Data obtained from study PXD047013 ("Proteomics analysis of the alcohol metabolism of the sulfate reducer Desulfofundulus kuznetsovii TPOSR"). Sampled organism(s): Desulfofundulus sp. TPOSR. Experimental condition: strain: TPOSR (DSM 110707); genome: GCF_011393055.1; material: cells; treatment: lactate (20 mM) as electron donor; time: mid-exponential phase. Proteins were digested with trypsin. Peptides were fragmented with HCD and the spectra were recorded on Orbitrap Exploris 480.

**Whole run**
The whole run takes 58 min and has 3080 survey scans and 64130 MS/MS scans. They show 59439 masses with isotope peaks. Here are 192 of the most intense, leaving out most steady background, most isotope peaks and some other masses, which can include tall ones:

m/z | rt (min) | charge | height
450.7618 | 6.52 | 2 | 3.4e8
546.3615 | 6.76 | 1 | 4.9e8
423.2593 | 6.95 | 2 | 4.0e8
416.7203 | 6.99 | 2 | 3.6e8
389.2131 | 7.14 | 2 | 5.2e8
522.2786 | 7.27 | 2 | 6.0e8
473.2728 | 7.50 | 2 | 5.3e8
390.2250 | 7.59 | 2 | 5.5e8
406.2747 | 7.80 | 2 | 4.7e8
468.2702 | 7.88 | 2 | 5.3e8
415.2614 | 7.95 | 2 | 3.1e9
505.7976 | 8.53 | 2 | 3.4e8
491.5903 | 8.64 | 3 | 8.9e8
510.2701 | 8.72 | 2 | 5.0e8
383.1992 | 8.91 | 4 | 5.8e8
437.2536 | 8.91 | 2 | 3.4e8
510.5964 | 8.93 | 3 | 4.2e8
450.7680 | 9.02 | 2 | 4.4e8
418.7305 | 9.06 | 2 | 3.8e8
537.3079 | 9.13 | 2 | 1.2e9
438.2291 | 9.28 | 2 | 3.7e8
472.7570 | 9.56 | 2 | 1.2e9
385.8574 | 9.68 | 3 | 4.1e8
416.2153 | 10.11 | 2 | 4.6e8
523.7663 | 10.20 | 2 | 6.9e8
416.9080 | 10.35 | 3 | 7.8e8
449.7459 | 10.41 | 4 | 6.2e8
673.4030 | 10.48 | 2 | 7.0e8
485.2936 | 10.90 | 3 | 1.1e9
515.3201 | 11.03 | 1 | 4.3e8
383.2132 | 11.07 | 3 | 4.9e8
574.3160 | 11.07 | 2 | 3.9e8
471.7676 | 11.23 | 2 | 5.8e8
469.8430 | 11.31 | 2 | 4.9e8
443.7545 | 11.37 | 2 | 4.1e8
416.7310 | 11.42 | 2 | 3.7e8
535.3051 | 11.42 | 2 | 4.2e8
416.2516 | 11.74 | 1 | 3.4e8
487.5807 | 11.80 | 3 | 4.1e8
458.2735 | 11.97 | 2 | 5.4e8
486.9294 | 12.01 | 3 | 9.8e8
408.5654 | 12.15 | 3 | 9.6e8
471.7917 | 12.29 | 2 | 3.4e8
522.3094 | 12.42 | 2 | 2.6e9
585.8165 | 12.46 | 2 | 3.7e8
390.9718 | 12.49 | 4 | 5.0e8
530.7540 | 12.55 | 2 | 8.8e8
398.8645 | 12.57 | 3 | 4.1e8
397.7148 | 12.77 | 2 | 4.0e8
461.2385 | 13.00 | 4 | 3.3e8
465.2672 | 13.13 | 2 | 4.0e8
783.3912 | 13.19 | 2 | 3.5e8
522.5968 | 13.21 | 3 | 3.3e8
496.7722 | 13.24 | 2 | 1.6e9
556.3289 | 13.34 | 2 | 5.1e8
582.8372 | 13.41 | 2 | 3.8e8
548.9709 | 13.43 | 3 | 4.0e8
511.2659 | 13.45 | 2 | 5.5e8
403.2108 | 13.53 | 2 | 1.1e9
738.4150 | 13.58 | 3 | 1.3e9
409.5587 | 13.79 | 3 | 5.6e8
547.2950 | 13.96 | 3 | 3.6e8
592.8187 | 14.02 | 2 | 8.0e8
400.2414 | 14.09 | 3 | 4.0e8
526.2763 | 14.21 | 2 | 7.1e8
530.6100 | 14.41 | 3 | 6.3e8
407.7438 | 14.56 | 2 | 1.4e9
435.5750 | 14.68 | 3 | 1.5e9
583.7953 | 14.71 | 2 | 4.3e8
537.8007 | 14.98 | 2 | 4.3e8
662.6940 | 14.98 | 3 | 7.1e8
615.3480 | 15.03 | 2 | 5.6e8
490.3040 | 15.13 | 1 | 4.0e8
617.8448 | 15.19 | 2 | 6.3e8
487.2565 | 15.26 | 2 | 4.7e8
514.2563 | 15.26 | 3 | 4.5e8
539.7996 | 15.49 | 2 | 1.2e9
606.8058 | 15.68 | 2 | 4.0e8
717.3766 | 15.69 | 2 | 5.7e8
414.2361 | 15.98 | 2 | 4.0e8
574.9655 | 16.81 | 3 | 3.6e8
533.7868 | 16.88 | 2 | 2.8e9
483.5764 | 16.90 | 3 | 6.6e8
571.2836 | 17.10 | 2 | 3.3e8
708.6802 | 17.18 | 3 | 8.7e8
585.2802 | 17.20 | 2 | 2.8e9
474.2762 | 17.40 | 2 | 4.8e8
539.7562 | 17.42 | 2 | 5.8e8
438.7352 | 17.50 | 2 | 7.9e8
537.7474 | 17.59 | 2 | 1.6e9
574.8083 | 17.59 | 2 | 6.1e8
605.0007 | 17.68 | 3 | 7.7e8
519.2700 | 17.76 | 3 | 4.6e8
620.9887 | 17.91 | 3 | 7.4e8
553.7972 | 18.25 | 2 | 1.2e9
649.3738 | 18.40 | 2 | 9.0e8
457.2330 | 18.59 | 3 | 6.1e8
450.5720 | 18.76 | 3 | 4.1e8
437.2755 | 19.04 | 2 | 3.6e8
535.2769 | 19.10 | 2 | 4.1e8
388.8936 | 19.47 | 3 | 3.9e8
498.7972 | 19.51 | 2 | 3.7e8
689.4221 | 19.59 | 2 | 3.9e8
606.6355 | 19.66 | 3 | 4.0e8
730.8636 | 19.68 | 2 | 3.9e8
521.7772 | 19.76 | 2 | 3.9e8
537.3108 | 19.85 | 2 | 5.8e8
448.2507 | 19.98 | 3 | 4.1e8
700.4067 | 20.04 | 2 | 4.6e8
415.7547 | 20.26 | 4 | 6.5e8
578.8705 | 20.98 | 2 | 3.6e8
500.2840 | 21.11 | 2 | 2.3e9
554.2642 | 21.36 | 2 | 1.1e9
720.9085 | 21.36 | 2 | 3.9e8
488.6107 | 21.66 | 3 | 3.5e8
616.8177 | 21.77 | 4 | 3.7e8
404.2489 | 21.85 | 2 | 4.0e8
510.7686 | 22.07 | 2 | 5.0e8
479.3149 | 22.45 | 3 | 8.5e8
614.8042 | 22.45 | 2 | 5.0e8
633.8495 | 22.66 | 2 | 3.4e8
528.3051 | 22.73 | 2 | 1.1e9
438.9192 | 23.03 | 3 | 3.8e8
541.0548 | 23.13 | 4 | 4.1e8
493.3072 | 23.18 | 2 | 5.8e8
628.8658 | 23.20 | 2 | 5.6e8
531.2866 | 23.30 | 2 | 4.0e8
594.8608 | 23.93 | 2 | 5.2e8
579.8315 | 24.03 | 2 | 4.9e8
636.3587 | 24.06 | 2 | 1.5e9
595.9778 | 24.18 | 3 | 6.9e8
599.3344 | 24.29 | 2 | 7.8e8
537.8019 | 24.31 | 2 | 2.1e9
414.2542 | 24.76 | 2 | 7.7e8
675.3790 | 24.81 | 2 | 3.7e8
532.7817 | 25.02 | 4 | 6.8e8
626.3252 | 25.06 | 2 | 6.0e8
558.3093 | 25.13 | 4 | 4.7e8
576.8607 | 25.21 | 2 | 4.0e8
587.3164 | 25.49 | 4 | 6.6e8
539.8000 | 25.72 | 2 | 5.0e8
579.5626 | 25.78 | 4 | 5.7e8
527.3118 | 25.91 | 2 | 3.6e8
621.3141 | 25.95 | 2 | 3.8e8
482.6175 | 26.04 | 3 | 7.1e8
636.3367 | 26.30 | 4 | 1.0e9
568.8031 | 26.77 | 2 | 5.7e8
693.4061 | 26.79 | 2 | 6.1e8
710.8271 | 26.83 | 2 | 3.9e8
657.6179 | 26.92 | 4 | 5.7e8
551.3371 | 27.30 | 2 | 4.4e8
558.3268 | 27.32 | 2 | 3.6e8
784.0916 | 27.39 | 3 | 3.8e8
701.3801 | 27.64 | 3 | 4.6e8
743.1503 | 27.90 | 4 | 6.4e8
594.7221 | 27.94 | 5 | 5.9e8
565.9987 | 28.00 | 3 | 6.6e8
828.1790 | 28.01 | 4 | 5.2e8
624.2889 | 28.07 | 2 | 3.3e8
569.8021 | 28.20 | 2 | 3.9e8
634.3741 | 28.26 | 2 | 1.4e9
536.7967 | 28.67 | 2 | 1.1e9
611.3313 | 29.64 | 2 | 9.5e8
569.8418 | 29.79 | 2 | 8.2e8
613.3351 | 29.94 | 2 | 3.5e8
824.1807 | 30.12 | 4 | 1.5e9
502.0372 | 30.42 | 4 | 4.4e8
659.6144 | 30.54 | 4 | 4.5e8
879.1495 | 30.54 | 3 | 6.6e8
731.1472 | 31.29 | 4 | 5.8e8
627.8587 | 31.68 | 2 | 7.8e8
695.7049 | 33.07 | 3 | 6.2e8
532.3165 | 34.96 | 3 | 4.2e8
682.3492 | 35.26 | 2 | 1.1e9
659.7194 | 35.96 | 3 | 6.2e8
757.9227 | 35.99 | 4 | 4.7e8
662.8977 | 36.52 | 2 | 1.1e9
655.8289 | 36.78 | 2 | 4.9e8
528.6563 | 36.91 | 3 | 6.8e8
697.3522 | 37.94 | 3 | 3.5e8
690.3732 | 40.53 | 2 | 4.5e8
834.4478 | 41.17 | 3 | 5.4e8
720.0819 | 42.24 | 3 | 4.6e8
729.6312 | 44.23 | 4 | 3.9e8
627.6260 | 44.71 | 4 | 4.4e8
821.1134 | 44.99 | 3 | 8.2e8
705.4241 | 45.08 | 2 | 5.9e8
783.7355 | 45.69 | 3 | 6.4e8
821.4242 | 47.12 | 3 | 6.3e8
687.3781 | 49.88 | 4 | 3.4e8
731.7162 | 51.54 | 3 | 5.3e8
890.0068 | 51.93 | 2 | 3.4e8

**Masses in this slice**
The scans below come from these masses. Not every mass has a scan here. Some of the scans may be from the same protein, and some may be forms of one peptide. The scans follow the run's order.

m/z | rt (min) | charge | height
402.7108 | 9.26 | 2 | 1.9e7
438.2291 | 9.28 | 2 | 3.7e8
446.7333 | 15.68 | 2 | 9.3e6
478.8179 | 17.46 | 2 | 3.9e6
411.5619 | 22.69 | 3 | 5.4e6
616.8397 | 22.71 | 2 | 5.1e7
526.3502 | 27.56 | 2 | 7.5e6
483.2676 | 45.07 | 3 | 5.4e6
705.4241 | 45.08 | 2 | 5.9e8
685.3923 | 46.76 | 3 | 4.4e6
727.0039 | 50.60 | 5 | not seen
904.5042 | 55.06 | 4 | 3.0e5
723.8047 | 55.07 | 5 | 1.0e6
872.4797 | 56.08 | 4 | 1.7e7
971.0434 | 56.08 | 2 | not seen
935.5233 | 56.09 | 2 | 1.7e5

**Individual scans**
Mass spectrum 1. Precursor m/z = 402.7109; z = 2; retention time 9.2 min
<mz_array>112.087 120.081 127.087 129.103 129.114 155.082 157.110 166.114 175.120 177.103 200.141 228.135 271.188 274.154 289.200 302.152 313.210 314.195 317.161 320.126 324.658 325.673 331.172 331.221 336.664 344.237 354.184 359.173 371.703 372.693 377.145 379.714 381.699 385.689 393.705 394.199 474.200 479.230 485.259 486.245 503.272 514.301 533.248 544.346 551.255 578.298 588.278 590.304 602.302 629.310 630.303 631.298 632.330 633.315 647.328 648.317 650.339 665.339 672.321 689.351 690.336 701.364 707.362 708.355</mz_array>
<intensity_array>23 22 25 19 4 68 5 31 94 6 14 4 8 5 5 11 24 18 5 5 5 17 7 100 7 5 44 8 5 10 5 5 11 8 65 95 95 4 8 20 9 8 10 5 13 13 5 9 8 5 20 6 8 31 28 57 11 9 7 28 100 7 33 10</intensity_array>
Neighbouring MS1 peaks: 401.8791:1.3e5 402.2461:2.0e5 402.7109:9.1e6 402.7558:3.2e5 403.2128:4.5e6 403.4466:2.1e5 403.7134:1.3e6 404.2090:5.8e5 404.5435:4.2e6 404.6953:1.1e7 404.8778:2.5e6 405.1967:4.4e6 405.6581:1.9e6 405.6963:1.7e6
Putative IDs:
1) PGFGDRR (confidence 99%)
From: Chaperonin GroEL (groEL, A0A1M6E6S5, Desulfofundulus thermosubterraneus)
Interpreted peaks:
m/z 112.087: imm. R-17
m/z 120.081: imm. F
m/z 127.087: a2
m/z 129.114: imm. R
m/z 155.082: b2
m/z 157.110: y1-18
m/z 175.120: y1
m/z 274.154: a3
m/z 302.152: b3
m/z 313.210: y2-18
m/z 314.195: y2-17
m/z 317.161: y5-17^2
m/z 320.126: internal-FGD
m/z 325.673: y5^2
m/z 331.221: y2
m/z 354.184: y6^2
m/z 359.173: b4
m/z 377.145: internal-GFGD
m/z 393.705: prec-18^2
m/z 394.199: prec-17^2
m/z 474.200: b5
m/z 485.259: y4-18
m/z 486.245: y4-17
m/z 503.272: y4
m/z 602.302: a6
m/z 630.303: b6
m/z 632.330: y5-18
m/z 633.315: y5-17
m/z 650.339: y5
m/z 689.351: y6-18
m/z 690.336: y6-17
m/z 707.362: y6

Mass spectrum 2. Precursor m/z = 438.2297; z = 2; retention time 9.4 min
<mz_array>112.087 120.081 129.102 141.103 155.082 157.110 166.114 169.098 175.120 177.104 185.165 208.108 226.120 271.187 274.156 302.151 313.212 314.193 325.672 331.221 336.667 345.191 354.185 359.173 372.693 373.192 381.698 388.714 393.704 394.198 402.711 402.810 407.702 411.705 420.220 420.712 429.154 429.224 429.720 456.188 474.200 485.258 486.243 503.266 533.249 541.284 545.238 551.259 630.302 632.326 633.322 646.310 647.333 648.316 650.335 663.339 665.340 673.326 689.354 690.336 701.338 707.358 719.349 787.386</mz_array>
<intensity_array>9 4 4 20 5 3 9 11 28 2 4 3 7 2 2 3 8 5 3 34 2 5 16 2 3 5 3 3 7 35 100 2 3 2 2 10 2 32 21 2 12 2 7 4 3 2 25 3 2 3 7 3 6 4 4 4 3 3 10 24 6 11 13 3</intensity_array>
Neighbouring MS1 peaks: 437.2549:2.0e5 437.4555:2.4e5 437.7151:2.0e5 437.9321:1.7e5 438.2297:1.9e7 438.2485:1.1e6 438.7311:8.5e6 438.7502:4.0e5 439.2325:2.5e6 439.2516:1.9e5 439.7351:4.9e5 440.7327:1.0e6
Compared with scan 1, the neutral mass is about 71.04 Da heavier. The two peak together, so the shorter may have broken off the longer in the ion source. The peaks in common include scan 1's y1, y2, y4, y5, y5^2, y6 and y6^2. Shifted by that mass: scan 1's b2 to 226.120 (b3 here), b3 to 373.192 (b4 here), b5 to 545.238 (b6 here), b6 to 701.338 (b7 here).
Putative IDs:
1) APGFGDRR (confidence 99%)
From: Chaperonin GroEL (groEL, A0A1M6E6S5, Desulfofundulus thermosubterraneus)
Interpreted peaks:
m/z 112.087: imm. R-17
m/z 120.081: imm. F
m/z 141.103: a2
m/z 155.082: internal-PG
m/z 157.110: y1-18
m/z 169.098: b2
m/z 175.120: y1
m/z 208.108: b3-18
m/z 226.120: b3
m/z 302.151: internal-PGF
m/z 313.212: y2-18
m/z 314.193: y2-17
m/z 325.672: y5^2
m/z 331.221: y2
m/z 345.191: a4
m/z 354.185: y6^2
m/z 359.173: internal-PGFG
m/z 373.192: b4
m/z 393.704: y7-18^2
m/z 394.198: y7-17^2
m/z 402.711: y7^2
m/z 429.224: prec-18^2
m/z 429.720: prec-17^2
m/z 474.200: internal-PGFGD
m/z 485.258: y4-18
m/z 486.243: y4-17
m/z 503.266: y4
m/z 545.238: b6
m/z 630.302: internal-PGFGDR
m/z 632.326: y5-18
m/z 633.322: y5-17
m/z 650.335: y5
m/z 689.354: y6-18
m/z 690.336: y6-17
m/z 701.338: b7
m/z 707.358: y6
m/z 787.386: y7-17

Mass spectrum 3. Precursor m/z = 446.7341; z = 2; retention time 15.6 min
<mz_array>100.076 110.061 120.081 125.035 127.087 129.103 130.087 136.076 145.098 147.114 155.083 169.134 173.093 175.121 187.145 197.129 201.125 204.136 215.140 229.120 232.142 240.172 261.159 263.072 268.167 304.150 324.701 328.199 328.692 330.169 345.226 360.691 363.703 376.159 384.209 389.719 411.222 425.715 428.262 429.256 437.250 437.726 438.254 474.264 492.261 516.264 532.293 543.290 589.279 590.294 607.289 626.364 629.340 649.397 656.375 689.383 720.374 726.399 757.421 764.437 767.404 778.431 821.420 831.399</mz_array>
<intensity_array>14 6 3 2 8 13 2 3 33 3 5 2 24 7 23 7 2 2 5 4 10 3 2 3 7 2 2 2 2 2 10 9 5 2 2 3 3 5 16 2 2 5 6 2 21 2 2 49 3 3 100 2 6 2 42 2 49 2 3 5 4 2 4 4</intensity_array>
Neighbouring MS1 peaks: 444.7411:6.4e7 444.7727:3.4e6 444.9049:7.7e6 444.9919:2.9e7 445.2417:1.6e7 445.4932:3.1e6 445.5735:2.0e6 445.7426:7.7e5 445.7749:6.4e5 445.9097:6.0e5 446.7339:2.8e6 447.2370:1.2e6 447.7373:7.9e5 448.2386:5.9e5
Putative IDs:
1) ATIDM[Oxidation]LGR (confidence 99%)
From: Chaperonin GroEL (groEL, A0A1M6E6S5, Desulfofundulus thermosubterraneus)
Interpreted peaks:
m/z 145.098: a2
m/z 155.083: b2-18
m/z 173.093: b2
m/z 175.121: y1
m/z 187.145: internal-TI-28
m/z 197.129: internal-TI-18
m/z 201.125: internal-ID-28
m/z 215.140: internal-TI
m/z 229.120: internal-ID
m/z 232.142: y2
m/z 263.072: internal-DM[Oxidation]
m/z 268.167: b3-18
m/z 304.150: y5^2
m/z 328.199: y3-17
m/z 328.692: y6-64^2
m/z 330.169: internal-TID
m/z 345.226: y3
m/z 360.691: y6^2
m/z 428.262: y4-64
m/z 437.726: prec-18^2
m/z 492.261: y4
m/z 543.290: y5-64
m/z 589.279: y5-18
m/z 607.289: y5
m/z 656.375: y6-64
m/z 720.374: y6
m/z 757.421: y7-64
m/z 821.420: y7

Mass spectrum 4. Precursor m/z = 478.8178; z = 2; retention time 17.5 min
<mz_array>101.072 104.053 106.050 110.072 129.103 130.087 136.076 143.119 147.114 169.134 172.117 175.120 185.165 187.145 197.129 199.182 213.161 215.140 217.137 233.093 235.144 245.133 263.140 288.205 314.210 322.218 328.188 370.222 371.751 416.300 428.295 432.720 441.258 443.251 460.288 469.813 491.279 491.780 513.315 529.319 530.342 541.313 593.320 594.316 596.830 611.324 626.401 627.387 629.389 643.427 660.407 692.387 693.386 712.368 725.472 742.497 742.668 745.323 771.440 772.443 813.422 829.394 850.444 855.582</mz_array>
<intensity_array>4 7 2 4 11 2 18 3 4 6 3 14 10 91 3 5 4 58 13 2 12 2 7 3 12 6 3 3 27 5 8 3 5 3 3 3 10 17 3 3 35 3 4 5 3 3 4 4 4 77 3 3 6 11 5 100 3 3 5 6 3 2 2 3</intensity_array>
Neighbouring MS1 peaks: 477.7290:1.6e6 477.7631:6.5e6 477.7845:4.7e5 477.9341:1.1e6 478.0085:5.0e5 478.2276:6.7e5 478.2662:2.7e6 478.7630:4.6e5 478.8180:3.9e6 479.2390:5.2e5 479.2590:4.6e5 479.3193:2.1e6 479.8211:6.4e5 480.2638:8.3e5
Putative IDs:
1) TLVLNKLR (confidence 99%)
From: Chaperonin GroEL (groEL, A0A1M6E6S5, Desulfofundulus thermosubterraneus)
Interpreted peaks:
m/z 175.120: y1
m/z 185.165: internal-LV-28
m/z 187.145: a2
m/z 197.129: b2-18
m/z 213.161: internal-LV
m/z 215.140: b2
m/z 288.205: y2
m/z 314.210: b3
m/z 322.218: y5^2
m/z 371.751: y6^2
m/z 416.300: y3
m/z 428.295: y7^2
m/z 469.813: prec-18^2
m/z 513.315: y4-17
m/z 530.342: y4
m/z 626.401: y5-17
m/z 643.427: y5
m/z 725.472: y6-17
m/z 742.497: y6
m/z 855.582: y7

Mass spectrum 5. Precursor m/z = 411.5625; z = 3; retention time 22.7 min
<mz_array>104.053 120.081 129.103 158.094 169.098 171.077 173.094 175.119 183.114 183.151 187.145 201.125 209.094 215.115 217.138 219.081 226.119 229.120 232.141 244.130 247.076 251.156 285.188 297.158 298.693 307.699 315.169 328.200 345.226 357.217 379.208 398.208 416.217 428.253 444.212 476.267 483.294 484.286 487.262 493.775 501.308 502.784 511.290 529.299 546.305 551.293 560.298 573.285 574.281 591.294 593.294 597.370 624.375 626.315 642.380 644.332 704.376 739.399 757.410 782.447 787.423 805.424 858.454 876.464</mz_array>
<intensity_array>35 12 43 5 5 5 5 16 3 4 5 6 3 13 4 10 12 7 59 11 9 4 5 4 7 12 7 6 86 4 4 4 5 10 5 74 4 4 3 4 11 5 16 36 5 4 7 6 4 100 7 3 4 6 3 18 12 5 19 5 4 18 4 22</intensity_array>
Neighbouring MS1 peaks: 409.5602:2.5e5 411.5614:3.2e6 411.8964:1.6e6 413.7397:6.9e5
Against scan 3, this peptide measures about 340.21 Da heavier. The peaks in common include scan 3's y1, y2 and y3.
Putative IDs:
1) LDKATIDMLGR (confidence 99%)
From: Chaperonin GroEL (groEL, A0A1M6E6S5, Desulfofundulus thermosubterraneus)
Interpreted peaks:
m/z 104.053: imm. M
m/z 158.094: y1-17
m/z 173.094: internal-AT
m/z 175.119: y1
m/z 201.125: a2
m/z 215.115: y2-17
m/z 219.081: internal-DM-28
m/z 229.120: b2
m/z 232.141: y2
m/z 244.130: internal-DK
m/z 247.076: internal-DM
m/z 315.169: internal-DKA
m/z 328.200: y3-17
m/z 345.226: y3
m/z 357.217: b3
m/z 379.208: b7^2
m/z 416.217: internal-DKAT
m/z 428.253: b4
m/z 476.267: y4
m/z 493.775: y9-18^2
m/z 501.308: a5
m/z 502.784: y9^2
m/z 511.290: b5-18
m/z 529.299: b5
m/z 551.293: y10-18^2
m/z 560.298: y10^2
m/z 573.285: y5-18
m/z 591.294: y5
m/z 624.375: b6-18
m/z 642.380: b6
m/z 704.376: y6
m/z 739.399: b7-18
m/z 757.410: b7
m/z 787.423: y7-18
m/z 805.424: y7
m/z 858.454: y8-18
m/z 876.464: y8

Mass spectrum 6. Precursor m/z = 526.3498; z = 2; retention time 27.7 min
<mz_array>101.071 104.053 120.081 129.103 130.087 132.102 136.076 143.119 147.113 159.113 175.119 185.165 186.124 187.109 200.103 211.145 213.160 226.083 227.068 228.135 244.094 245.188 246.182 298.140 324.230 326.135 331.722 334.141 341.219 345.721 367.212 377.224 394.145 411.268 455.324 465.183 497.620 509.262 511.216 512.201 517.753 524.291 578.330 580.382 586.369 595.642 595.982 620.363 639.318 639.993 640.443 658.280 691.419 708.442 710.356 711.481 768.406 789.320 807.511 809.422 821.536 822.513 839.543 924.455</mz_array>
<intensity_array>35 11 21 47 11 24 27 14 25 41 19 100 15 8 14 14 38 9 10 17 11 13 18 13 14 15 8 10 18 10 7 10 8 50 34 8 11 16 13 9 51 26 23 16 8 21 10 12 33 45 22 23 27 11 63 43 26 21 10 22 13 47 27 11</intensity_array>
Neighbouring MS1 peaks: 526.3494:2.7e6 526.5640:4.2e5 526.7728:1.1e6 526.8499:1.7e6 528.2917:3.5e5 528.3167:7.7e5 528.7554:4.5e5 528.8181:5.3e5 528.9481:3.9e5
Putative IDs:
1) IVQAGKPLLI (confidence 99%)
From: Chaperonin GroEL (groEL, A0A1M6E6S5, Desulfofundulus thermosubterraneus)
Interpreted peaks:
m/z 101.071: imm. Q
m/z 132.102: y1
m/z 185.165: a2
m/z 213.160: b2
m/z 245.188: y2
m/z 324.230: internal-PLL
m/z 341.219: b3
m/z 455.324: y4
m/z 640.443: y6
m/z 711.481: y7
m/z 807.511: b8
m/z 822.513: y8-17
m/z 839.543: y8

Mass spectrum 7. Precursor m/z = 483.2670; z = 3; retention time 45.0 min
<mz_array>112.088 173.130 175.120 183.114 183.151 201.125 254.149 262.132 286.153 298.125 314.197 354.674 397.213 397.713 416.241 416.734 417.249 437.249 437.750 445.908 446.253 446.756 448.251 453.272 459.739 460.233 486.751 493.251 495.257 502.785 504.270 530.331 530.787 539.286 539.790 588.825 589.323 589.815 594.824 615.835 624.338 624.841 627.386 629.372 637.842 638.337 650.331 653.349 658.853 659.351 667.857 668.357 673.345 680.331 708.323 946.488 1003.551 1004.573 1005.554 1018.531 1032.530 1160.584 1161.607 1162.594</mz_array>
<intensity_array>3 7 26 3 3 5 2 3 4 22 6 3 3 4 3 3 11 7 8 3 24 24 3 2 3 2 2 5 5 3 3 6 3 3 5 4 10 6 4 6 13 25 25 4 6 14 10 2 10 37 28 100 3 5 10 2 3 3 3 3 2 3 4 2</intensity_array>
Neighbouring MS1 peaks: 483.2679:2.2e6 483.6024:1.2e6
Putative IDs:
1) ISAVADLLPILER and a calcium ion in place of two protons (+37.947 Da), position not fixed by the fragments (confidence 90%)
From: Chaperonin GroEL (groEL, A0A1M6E6S5, Desulfofundulus thermosubterraneus)
Interpreted peaks:
m/z 112.088: imm. R-17
m/z 173.130: a2
m/z 175.120: y1
m/z 183.114: b2-18
m/z 201.125: b2
m/z 254.149: b3-18
m/z 286.153: y2-18
m/z 314.197: y5^2
m/z 417.249: y3
m/z 453.272: internal-PILE
m/z 495.257: y8-17^2
m/z 530.331: y4
m/z 539.286: y9^2
m/z 588.825: y10^2
m/z 615.835: y11-17^2
m/z 624.338: y11^2
m/z 627.386: y5
m/z 658.853: y12-18^2
m/z 659.351: y12-17^2
m/z 667.857: y12^2
m/z 680.331: a7
m/z 708.323: b7

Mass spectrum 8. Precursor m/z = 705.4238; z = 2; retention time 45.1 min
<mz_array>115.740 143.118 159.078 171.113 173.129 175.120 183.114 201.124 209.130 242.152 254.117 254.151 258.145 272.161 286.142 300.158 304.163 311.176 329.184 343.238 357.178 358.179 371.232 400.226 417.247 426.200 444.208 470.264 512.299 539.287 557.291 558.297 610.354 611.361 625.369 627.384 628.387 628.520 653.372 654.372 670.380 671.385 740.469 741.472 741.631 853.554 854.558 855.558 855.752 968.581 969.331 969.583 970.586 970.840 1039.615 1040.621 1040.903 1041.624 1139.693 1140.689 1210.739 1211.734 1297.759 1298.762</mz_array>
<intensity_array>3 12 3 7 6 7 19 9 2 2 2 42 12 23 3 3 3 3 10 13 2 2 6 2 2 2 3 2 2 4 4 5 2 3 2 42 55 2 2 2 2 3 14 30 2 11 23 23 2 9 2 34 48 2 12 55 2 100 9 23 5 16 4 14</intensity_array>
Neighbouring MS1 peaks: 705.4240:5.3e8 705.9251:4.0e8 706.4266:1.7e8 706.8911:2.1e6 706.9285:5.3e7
Against scan 7, the neutral mass is about 37.95 Da lighter. The peaks in common include scan 7's b2, y1, y3 and y5. Shifted by that mass: scan 7's b7 to 670.380.
Putative IDs:
1) ISAVADLLPILER (confidence 99%)
From: Chaperonin GroEL (groEL, A0A1M6E6S5, Desulfofundulus thermosubterraneus)
Interpreted peaks:
m/z 173.129: a2
m/z 175.120: y1
m/z 183.114: b2-18
m/z 201.124: b2
m/z 242.152: internal-AVA
m/z 254.151: b3-18
m/z 258.145: internal-SAV
m/z 272.161: b3
m/z 286.142: internal-VAD
m/z 300.158: internal-ADL
m/z 304.163: y2
m/z 329.184: internal-SAVA
m/z 343.238: a4
m/z 357.178: internal-AVAD
m/z 371.232: b4
m/z 417.247: y3
m/z 539.287: b6-18
m/z 557.291: b6
m/z 610.354: y5-17
m/z 627.384: y5
m/z 670.380: b7
m/z 740.469: y6
m/z 853.554: y7
m/z 968.581: y8
m/z 1039.615: y9

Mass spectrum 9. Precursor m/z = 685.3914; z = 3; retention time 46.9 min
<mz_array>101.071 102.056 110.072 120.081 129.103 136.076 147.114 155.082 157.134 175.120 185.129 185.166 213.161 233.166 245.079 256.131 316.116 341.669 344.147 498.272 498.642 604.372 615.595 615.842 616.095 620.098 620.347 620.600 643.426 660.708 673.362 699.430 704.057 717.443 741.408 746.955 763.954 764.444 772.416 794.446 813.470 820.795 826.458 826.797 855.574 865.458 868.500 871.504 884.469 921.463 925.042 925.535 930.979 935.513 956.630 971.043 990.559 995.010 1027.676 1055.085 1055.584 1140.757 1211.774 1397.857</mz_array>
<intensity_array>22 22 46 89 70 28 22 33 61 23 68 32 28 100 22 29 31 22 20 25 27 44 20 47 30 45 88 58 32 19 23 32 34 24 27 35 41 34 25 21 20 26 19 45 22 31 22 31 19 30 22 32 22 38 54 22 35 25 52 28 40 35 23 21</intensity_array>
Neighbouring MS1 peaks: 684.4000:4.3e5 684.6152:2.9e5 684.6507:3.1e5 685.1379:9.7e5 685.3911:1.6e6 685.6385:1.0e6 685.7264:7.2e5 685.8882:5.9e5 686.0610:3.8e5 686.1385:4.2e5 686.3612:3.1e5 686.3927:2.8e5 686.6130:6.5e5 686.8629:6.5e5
Relative to scan 4, this peptide measures about 1097.53 Da heavier. Recurring here: scan 4's y1, y5 and y7.
Putative IDs:
1) IAEDVEGEALATLVLNKLR (confidence 99%)
From: Chaperonin GroEL (groEL, A0A1M6E6S5, Desulfofundulus thermosubterraneus)
Interpreted peaks:
m/z 102.056: imm. E
m/z 157.134: a2
m/z 175.120: y1
m/z 185.129: b2
m/z 316.116: internal-AED
m/z 344.147: internal-EDV
m/z 643.426: y5
m/z 699.430: y13^2
m/z 763.954: y14^2
m/z 855.574: y7
m/z 935.513: y17^2
m/z 956.630: y8
m/z 971.043: y18^2
m/z 1027.676: y9
m/z 1140.757: y10
m/z 1211.774: y11
m/z 1397.857: y13

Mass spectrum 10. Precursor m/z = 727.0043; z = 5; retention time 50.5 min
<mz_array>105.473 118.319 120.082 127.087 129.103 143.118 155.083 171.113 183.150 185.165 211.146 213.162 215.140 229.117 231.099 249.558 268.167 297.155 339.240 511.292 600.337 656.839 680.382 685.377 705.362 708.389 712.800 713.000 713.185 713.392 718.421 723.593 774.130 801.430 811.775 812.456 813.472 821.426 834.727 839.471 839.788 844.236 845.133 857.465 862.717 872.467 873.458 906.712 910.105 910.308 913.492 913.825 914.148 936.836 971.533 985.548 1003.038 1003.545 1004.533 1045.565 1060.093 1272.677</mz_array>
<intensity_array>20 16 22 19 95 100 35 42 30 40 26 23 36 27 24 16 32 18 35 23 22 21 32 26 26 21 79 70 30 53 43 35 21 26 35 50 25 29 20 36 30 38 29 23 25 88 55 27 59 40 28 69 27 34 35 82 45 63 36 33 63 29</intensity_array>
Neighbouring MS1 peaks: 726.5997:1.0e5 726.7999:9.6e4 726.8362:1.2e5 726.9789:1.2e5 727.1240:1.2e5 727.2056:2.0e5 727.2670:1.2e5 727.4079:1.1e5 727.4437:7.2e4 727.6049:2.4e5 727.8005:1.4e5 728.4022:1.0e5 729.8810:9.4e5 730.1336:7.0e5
Putative IDs:
1) KAMLEDIAILTGGTVISEELGLKLDKATIDM[Oxidation]LGR (confidence 60%)
2) something unlisted (confidence 40%)
From: Chaperonin GroEL (groEL, A0A1M6E6S5, Desulfofundulus thermosubterraneus), if the peptide is right
Interpreted peaks:
m/z 600.337: b11^2
m/z 680.382: y12-17^2
m/z 723.593: prec-17^5
m/z 801.430: b7
m/z 821.426: y7
m/z 845.133: y24^3
m/z 857.465: b17^2
m/z 872.467: b8
m/z 913.492: b18-17^2
m/z 985.548: b9
m/z 1003.038: y18^2
m/z 1003.545: y9-17

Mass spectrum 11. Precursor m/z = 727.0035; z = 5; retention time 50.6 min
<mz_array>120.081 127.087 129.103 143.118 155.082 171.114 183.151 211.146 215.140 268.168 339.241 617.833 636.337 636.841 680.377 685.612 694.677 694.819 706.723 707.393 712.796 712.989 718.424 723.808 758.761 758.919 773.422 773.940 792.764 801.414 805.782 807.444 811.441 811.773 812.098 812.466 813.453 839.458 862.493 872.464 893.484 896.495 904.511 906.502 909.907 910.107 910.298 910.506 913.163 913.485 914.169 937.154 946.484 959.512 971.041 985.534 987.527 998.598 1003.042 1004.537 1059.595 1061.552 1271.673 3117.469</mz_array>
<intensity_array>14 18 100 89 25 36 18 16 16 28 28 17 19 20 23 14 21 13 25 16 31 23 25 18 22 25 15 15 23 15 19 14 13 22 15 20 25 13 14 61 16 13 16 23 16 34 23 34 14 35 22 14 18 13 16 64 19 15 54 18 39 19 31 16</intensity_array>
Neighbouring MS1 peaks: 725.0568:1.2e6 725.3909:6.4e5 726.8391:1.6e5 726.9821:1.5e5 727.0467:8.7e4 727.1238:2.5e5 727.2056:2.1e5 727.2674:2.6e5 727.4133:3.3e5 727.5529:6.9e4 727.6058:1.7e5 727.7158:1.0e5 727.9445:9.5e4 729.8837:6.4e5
Putative IDs:
1) KAMLEDIAILTGGTVISEELGLKLDKATIDM[Oxidation]LGR (confidence 90%)
From: Chaperonin GroEL (groEL, A0A1M6E6S5, Desulfofundulus thermosubterraneus)
Interpreted peaks:
m/z 680.377: y12-17^2
m/z 706.723: y19^3
m/z 773.422: y21^3
m/z 773.940: y14^2
m/z 801.414: b7
m/z 811.441: y23^3
m/z 811.773: y23^3 iso1
m/z 872.464: b8
m/z 913.485: b18-17^2
m/z 959.512: y17^2
m/z 971.041: y18-64^2
m/z 985.534: b9
m/z 1003.042: y18^2
m/z 1059.595: y19^2

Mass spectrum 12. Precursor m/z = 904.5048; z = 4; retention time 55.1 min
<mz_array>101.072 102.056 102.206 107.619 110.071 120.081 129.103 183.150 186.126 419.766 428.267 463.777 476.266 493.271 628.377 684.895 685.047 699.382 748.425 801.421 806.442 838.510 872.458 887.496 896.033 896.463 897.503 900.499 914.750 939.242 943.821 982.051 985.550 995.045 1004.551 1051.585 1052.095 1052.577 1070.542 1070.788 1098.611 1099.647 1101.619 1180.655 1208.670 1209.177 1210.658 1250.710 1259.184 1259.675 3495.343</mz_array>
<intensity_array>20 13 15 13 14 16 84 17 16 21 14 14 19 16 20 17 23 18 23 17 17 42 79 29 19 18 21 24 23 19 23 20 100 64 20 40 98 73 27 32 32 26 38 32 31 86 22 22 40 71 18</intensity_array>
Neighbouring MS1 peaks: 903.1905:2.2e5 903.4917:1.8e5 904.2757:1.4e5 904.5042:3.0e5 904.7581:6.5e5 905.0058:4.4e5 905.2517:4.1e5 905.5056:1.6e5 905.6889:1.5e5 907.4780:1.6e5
Against scan 11, this peptide measures about 15.99 Da lighter. The peaks in common include that scan's b7, b8 and b9. Shifted by that mass, divided by the ion's charge: that scan's y18^2 to 995.045, y19^2 to 1051.585.
Putative IDs:
1) KAMLEDIAILTGGTVISEELGLKLDKATIDMLGR (confidence 90%)
From: Chaperonin GroEL (groEL, A0A1M6E6S5, Desulfofundulus thermosubterraneus)
Interpreted peaks:
m/z 102.056: imm. E
m/z 476.266: y4
m/z 493.271: b9^2
m/z 699.382: b14-17^2
m/z 748.425: b15-18^2
m/z 801.421: b7
m/z 872.458: b8
m/z 985.550: b9
m/z 995.045: y18^2
m/z 1004.551: y9
m/z 1051.585: y19^2
m/z 1052.095: y19^2 iso1
m/z 1098.611: b10
m/z 1208.670: y23^2
m/z 1209.177: y23^2 iso1
m/z 1259.184: y24^2
m/z 1259.675: y24^2 iso1

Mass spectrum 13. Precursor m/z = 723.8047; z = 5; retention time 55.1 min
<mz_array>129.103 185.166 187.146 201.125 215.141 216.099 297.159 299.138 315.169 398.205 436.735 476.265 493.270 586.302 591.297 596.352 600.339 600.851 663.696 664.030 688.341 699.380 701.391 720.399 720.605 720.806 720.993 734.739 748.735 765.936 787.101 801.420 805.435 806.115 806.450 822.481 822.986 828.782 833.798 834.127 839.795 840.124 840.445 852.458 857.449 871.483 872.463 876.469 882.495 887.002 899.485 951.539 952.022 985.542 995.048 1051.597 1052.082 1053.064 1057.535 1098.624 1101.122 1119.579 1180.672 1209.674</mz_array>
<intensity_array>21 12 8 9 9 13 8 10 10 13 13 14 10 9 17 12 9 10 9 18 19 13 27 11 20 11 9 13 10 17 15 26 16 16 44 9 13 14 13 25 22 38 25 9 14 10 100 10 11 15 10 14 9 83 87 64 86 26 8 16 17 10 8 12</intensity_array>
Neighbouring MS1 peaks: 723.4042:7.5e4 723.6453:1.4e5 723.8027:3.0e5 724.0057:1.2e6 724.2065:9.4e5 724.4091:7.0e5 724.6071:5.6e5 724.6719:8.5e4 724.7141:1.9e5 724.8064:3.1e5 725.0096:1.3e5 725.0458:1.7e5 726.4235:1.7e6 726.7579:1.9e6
The same neutral mass as scan 12, in a different charge state and at about the same time. Recurring here: scan 12's b7, b8, b9, b9^2, b10, y4, y18^2 and y19^2.
Putative IDs:
1) KAMLEDIAILTGGTVISEELGLKLDKATIDMLGR (confidence 99%)
From: Chaperonin GroEL (groEL, A0A1M6E6S5, Desulfofundulus thermosubterraneus)
Interpreted peaks:
m/z 187.146: internal-LT-28
m/z 201.125: internal-TV
m/z 215.141: internal-LT
m/z 216.099: internal-TGG
m/z 315.169: internal-DKA
m/z 436.735: b8^2
m/z 476.265: y4
m/z 493.270: b9^2
m/z 591.297: y5
m/z 600.339: b11^2
m/z 663.696: y18^3
m/z 664.030: y18^3 iso1
m/z 688.341: b6
m/z 699.380: b14-17^2
m/z 701.391: y19^3
m/z 720.399: prec-17^5
m/z 720.605: prec-17^5 iso1
m/z 720.806: prec-17^5 iso2
m/z 765.936: y14^2
m/z 787.101: y22^3
m/z 801.420: b7
m/z 805.435: y7
m/z 806.115: y23^3
m/z 806.450: y23^3 iso1
m/z 822.481: y15^2
m/z 822.986: y15^2 iso1
m/z 839.795: y24^3
m/z 840.124: y24^3 iso1
m/z 872.463: b8
m/z 876.469: y8
m/z 887.002: y16^2
m/z 951.539: y17^2
m/z 985.542: b9
m/z 995.048: y18^2
m/z 1051.597: y19^2
m/z 1098.624: b10
m/z 1101.122: y20^2
m/z 1119.579: y10

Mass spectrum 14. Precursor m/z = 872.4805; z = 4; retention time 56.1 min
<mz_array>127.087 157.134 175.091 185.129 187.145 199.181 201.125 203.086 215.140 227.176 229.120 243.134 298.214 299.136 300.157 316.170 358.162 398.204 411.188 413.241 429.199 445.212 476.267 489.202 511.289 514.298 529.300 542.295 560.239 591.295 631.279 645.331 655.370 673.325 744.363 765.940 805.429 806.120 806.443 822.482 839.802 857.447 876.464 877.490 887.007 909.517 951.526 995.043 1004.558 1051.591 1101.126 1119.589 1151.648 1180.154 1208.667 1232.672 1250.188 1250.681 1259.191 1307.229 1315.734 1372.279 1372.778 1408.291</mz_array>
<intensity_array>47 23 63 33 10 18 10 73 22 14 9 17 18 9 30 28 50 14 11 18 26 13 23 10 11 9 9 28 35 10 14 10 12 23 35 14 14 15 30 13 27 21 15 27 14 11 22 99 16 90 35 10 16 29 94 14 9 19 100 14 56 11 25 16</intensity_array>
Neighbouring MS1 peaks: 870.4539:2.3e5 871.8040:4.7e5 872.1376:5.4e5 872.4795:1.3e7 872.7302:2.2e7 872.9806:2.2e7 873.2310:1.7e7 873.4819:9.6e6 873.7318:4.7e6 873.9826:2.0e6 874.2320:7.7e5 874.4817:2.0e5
Relative to scan 13, the neutral mass is about 128.09 Da lighter. Recurring here: scan 13's y15^2, y16^2, y17^2, y18^2, y19^2, y20^2, y23^3 and y24^3. Moved by the same mass: scan 13's b6 to 560.239 (b5 here), b7 to 673.325 (b6 here), b8 to 744.363 (b7 here), b9 to 857.447 (b8 here).
Putative IDs:
1) AMLEDIAILTGGTVISEELGLKLDKATIDMLGR (confidence 99%)
From: Chaperonin GroEL (groEL, A0A1M6E6S5, Desulfofundulus thermosubterraneus)
Interpreted peaks:
m/z 157.134: internal-IA-28
m/z 175.091: a2
m/z 185.129: internal-IA
m/z 187.145: internal-LT-28
m/z 199.181: internal-IL-28
m/z 201.125: internal-TV
m/z 203.086: b2
m/z 215.140: internal-LT
m/z 227.176: internal-IL
m/z 229.120: internal-DI
m/z 243.134: internal-LE
m/z 298.214: internal-IAI
m/z 300.157: internal-DIA
m/z 316.170: b3
m/z 358.162: internal-LED
m/z 413.241: internal-DIAI
m/z 429.199: internal-EDIA
m/z 445.212: b4
m/z 476.267: y4
m/z 489.202: internal-MLED
m/z 560.239: b5
m/z 591.295: y5
m/z 645.331: a6
m/z 673.325: b6
m/z 744.363: b7
m/z 765.940: y14^2
m/z 805.429: y7
m/z 806.120: y23^3
m/z 822.482: y15^2
m/z 839.802: y24^3
m/z 857.447: b8
m/z 876.464: y8
m/z 877.490: y25^3
m/z 887.007: y16^2
m/z 951.526: y17^2
m/z 995.043: y18^2
m/z 1004.558: y9
m/z 1051.591: y19^2
m/z 1101.126: y20^2
m/z 1119.589: y10
m/z 1151.648: y21^2
m/z 1180.154: y22^2
m/z 1208.667: y23^2
m/z 1232.672: y11
m/z 1250.188: y24-18^2
m/z 1250.681: y24-17^2
m/z 1259.191: y24^2
m/z 1307.229: y25-17^2
m/z 1315.734: y25^2
m/z 1372.279: y26^2
m/z 1372.778: y26^2 iso1

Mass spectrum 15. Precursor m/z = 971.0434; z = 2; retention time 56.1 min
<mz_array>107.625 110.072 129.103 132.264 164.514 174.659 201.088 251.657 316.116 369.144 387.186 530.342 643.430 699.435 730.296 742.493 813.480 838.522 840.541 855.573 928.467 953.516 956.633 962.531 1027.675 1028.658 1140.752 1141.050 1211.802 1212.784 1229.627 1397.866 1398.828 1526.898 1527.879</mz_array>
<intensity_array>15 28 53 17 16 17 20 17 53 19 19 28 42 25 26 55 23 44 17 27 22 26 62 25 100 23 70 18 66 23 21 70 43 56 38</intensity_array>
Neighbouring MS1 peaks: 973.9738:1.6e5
Against scan 9, the neutral mass is about 113.08 Da lighter. Recurring here: that scan's y5, y7, y8, y9, y10, y13 and y13^2.
Putative IDs:
1) AEDVEGEALATLVLNKLR (confidence 99%)
From: Chaperonin GroEL (groEL, A0A1M6E6S5, Desulfofundulus thermosubterraneus)
Interpreted peaks:
m/z 201.088: b2
m/z 316.116: b3
m/z 530.342: y4
m/z 643.430: y5
m/z 699.435: y13^2
m/z 730.296: b7
m/z 742.493: y6
m/z 813.480: y15^2
m/z 855.573: y7
m/z 956.633: y8
m/z 962.531: prec-17^2
m/z 1027.675: y9
m/z 1140.752: y10
m/z 1211.802: y11
m/z 1397.866: y13
m/z 1526.898: y14

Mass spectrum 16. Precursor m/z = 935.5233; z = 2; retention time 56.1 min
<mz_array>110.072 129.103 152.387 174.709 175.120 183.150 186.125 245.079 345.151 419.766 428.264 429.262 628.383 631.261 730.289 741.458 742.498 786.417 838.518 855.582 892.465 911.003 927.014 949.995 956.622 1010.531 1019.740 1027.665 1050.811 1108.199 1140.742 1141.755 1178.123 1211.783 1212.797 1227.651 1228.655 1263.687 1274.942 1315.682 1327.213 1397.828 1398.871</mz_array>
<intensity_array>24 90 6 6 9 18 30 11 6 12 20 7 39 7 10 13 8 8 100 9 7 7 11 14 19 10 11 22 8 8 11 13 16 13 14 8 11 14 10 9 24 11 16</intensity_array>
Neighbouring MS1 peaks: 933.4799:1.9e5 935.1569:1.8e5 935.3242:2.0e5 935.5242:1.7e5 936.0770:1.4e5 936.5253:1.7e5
Compared with scan 15, this peptide measures about 71.04 Da lighter. Recurring here: scan 15's y6, y7, y8, y9, y10 and y11. Shifted by that mass: scan 15's b3 to 245.079 (b2 here).
Putative IDs:
1) EDVEGEALATLVLNKLR (confidence 99%)
From: Chaperonin GroEL (groEL, A0A1M6E6S5, Desulfofundulus thermosubterraneus)
Interpreted peaks:
m/z 175.120: y1
m/z 245.079: b2
m/z 730.289: b7
m/z 742.498: y6
m/z 855.582: y7
m/z 927.014: prec-17^2
m/z 956.622: y8
m/z 1027.665: y9
m/z 1140.742: y10
m/z 1141.755: y10 iso1
m/z 1211.783: y11
m/z 1212.797: y11 iso1
m/z 1397.828: y13

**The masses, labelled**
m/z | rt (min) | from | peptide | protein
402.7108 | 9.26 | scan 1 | PGFGDRR | groEL
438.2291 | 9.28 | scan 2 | APGFGDRR | groEL
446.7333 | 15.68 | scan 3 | ATIDM[Oxidation]LGR | groEL
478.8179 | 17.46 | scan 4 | TLVLNKLR | groEL
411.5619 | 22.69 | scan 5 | LDKATIDMLGR | groEL
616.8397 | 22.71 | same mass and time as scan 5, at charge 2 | LDKATIDMLGR | groEL
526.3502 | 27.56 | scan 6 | IVQAGKPLLI | groEL
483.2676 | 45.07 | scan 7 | ISAVADLLPILER with a calcium ion in place of two protons (+37.947 Da) (unlocalised) | groEL
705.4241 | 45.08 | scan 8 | ISAVADLLPILER | groEL
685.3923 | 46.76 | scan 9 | IAEDVEGEALATLVLNKLR | groEL
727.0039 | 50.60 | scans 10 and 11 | KAMLEDIAILTGGTVISEELGLKLDKATIDM[Oxidation]LGR | groEL
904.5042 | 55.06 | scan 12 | KAMLEDIAILTGGTVISEELGLKLDKATIDMLGR | groEL
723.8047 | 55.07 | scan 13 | KAMLEDIAILTGGTVISEELGLKLDKATIDMLGR | groEL
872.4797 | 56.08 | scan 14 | AMLEDIAILTGGTVISEELGLKLDKATIDMLGR | groEL
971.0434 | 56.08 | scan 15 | AEDVEGEALATLVLNKLR | groEL
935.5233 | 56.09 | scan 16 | EDVEGEALATLVLNKLR | groEL

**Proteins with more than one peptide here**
- Scans 1, 2, 3, 4, 5, 6, 7, 8, 9, 11, 12, 13, 14, 15 and 16: 12 peptides of Chaperonin GroEL (groEL, A0A1M6E6S5, Desulfofundulus thermosubterraneus). These scans cover residues 226-267 and 277-318 of its 539 residues. Scan 10 may belong here too.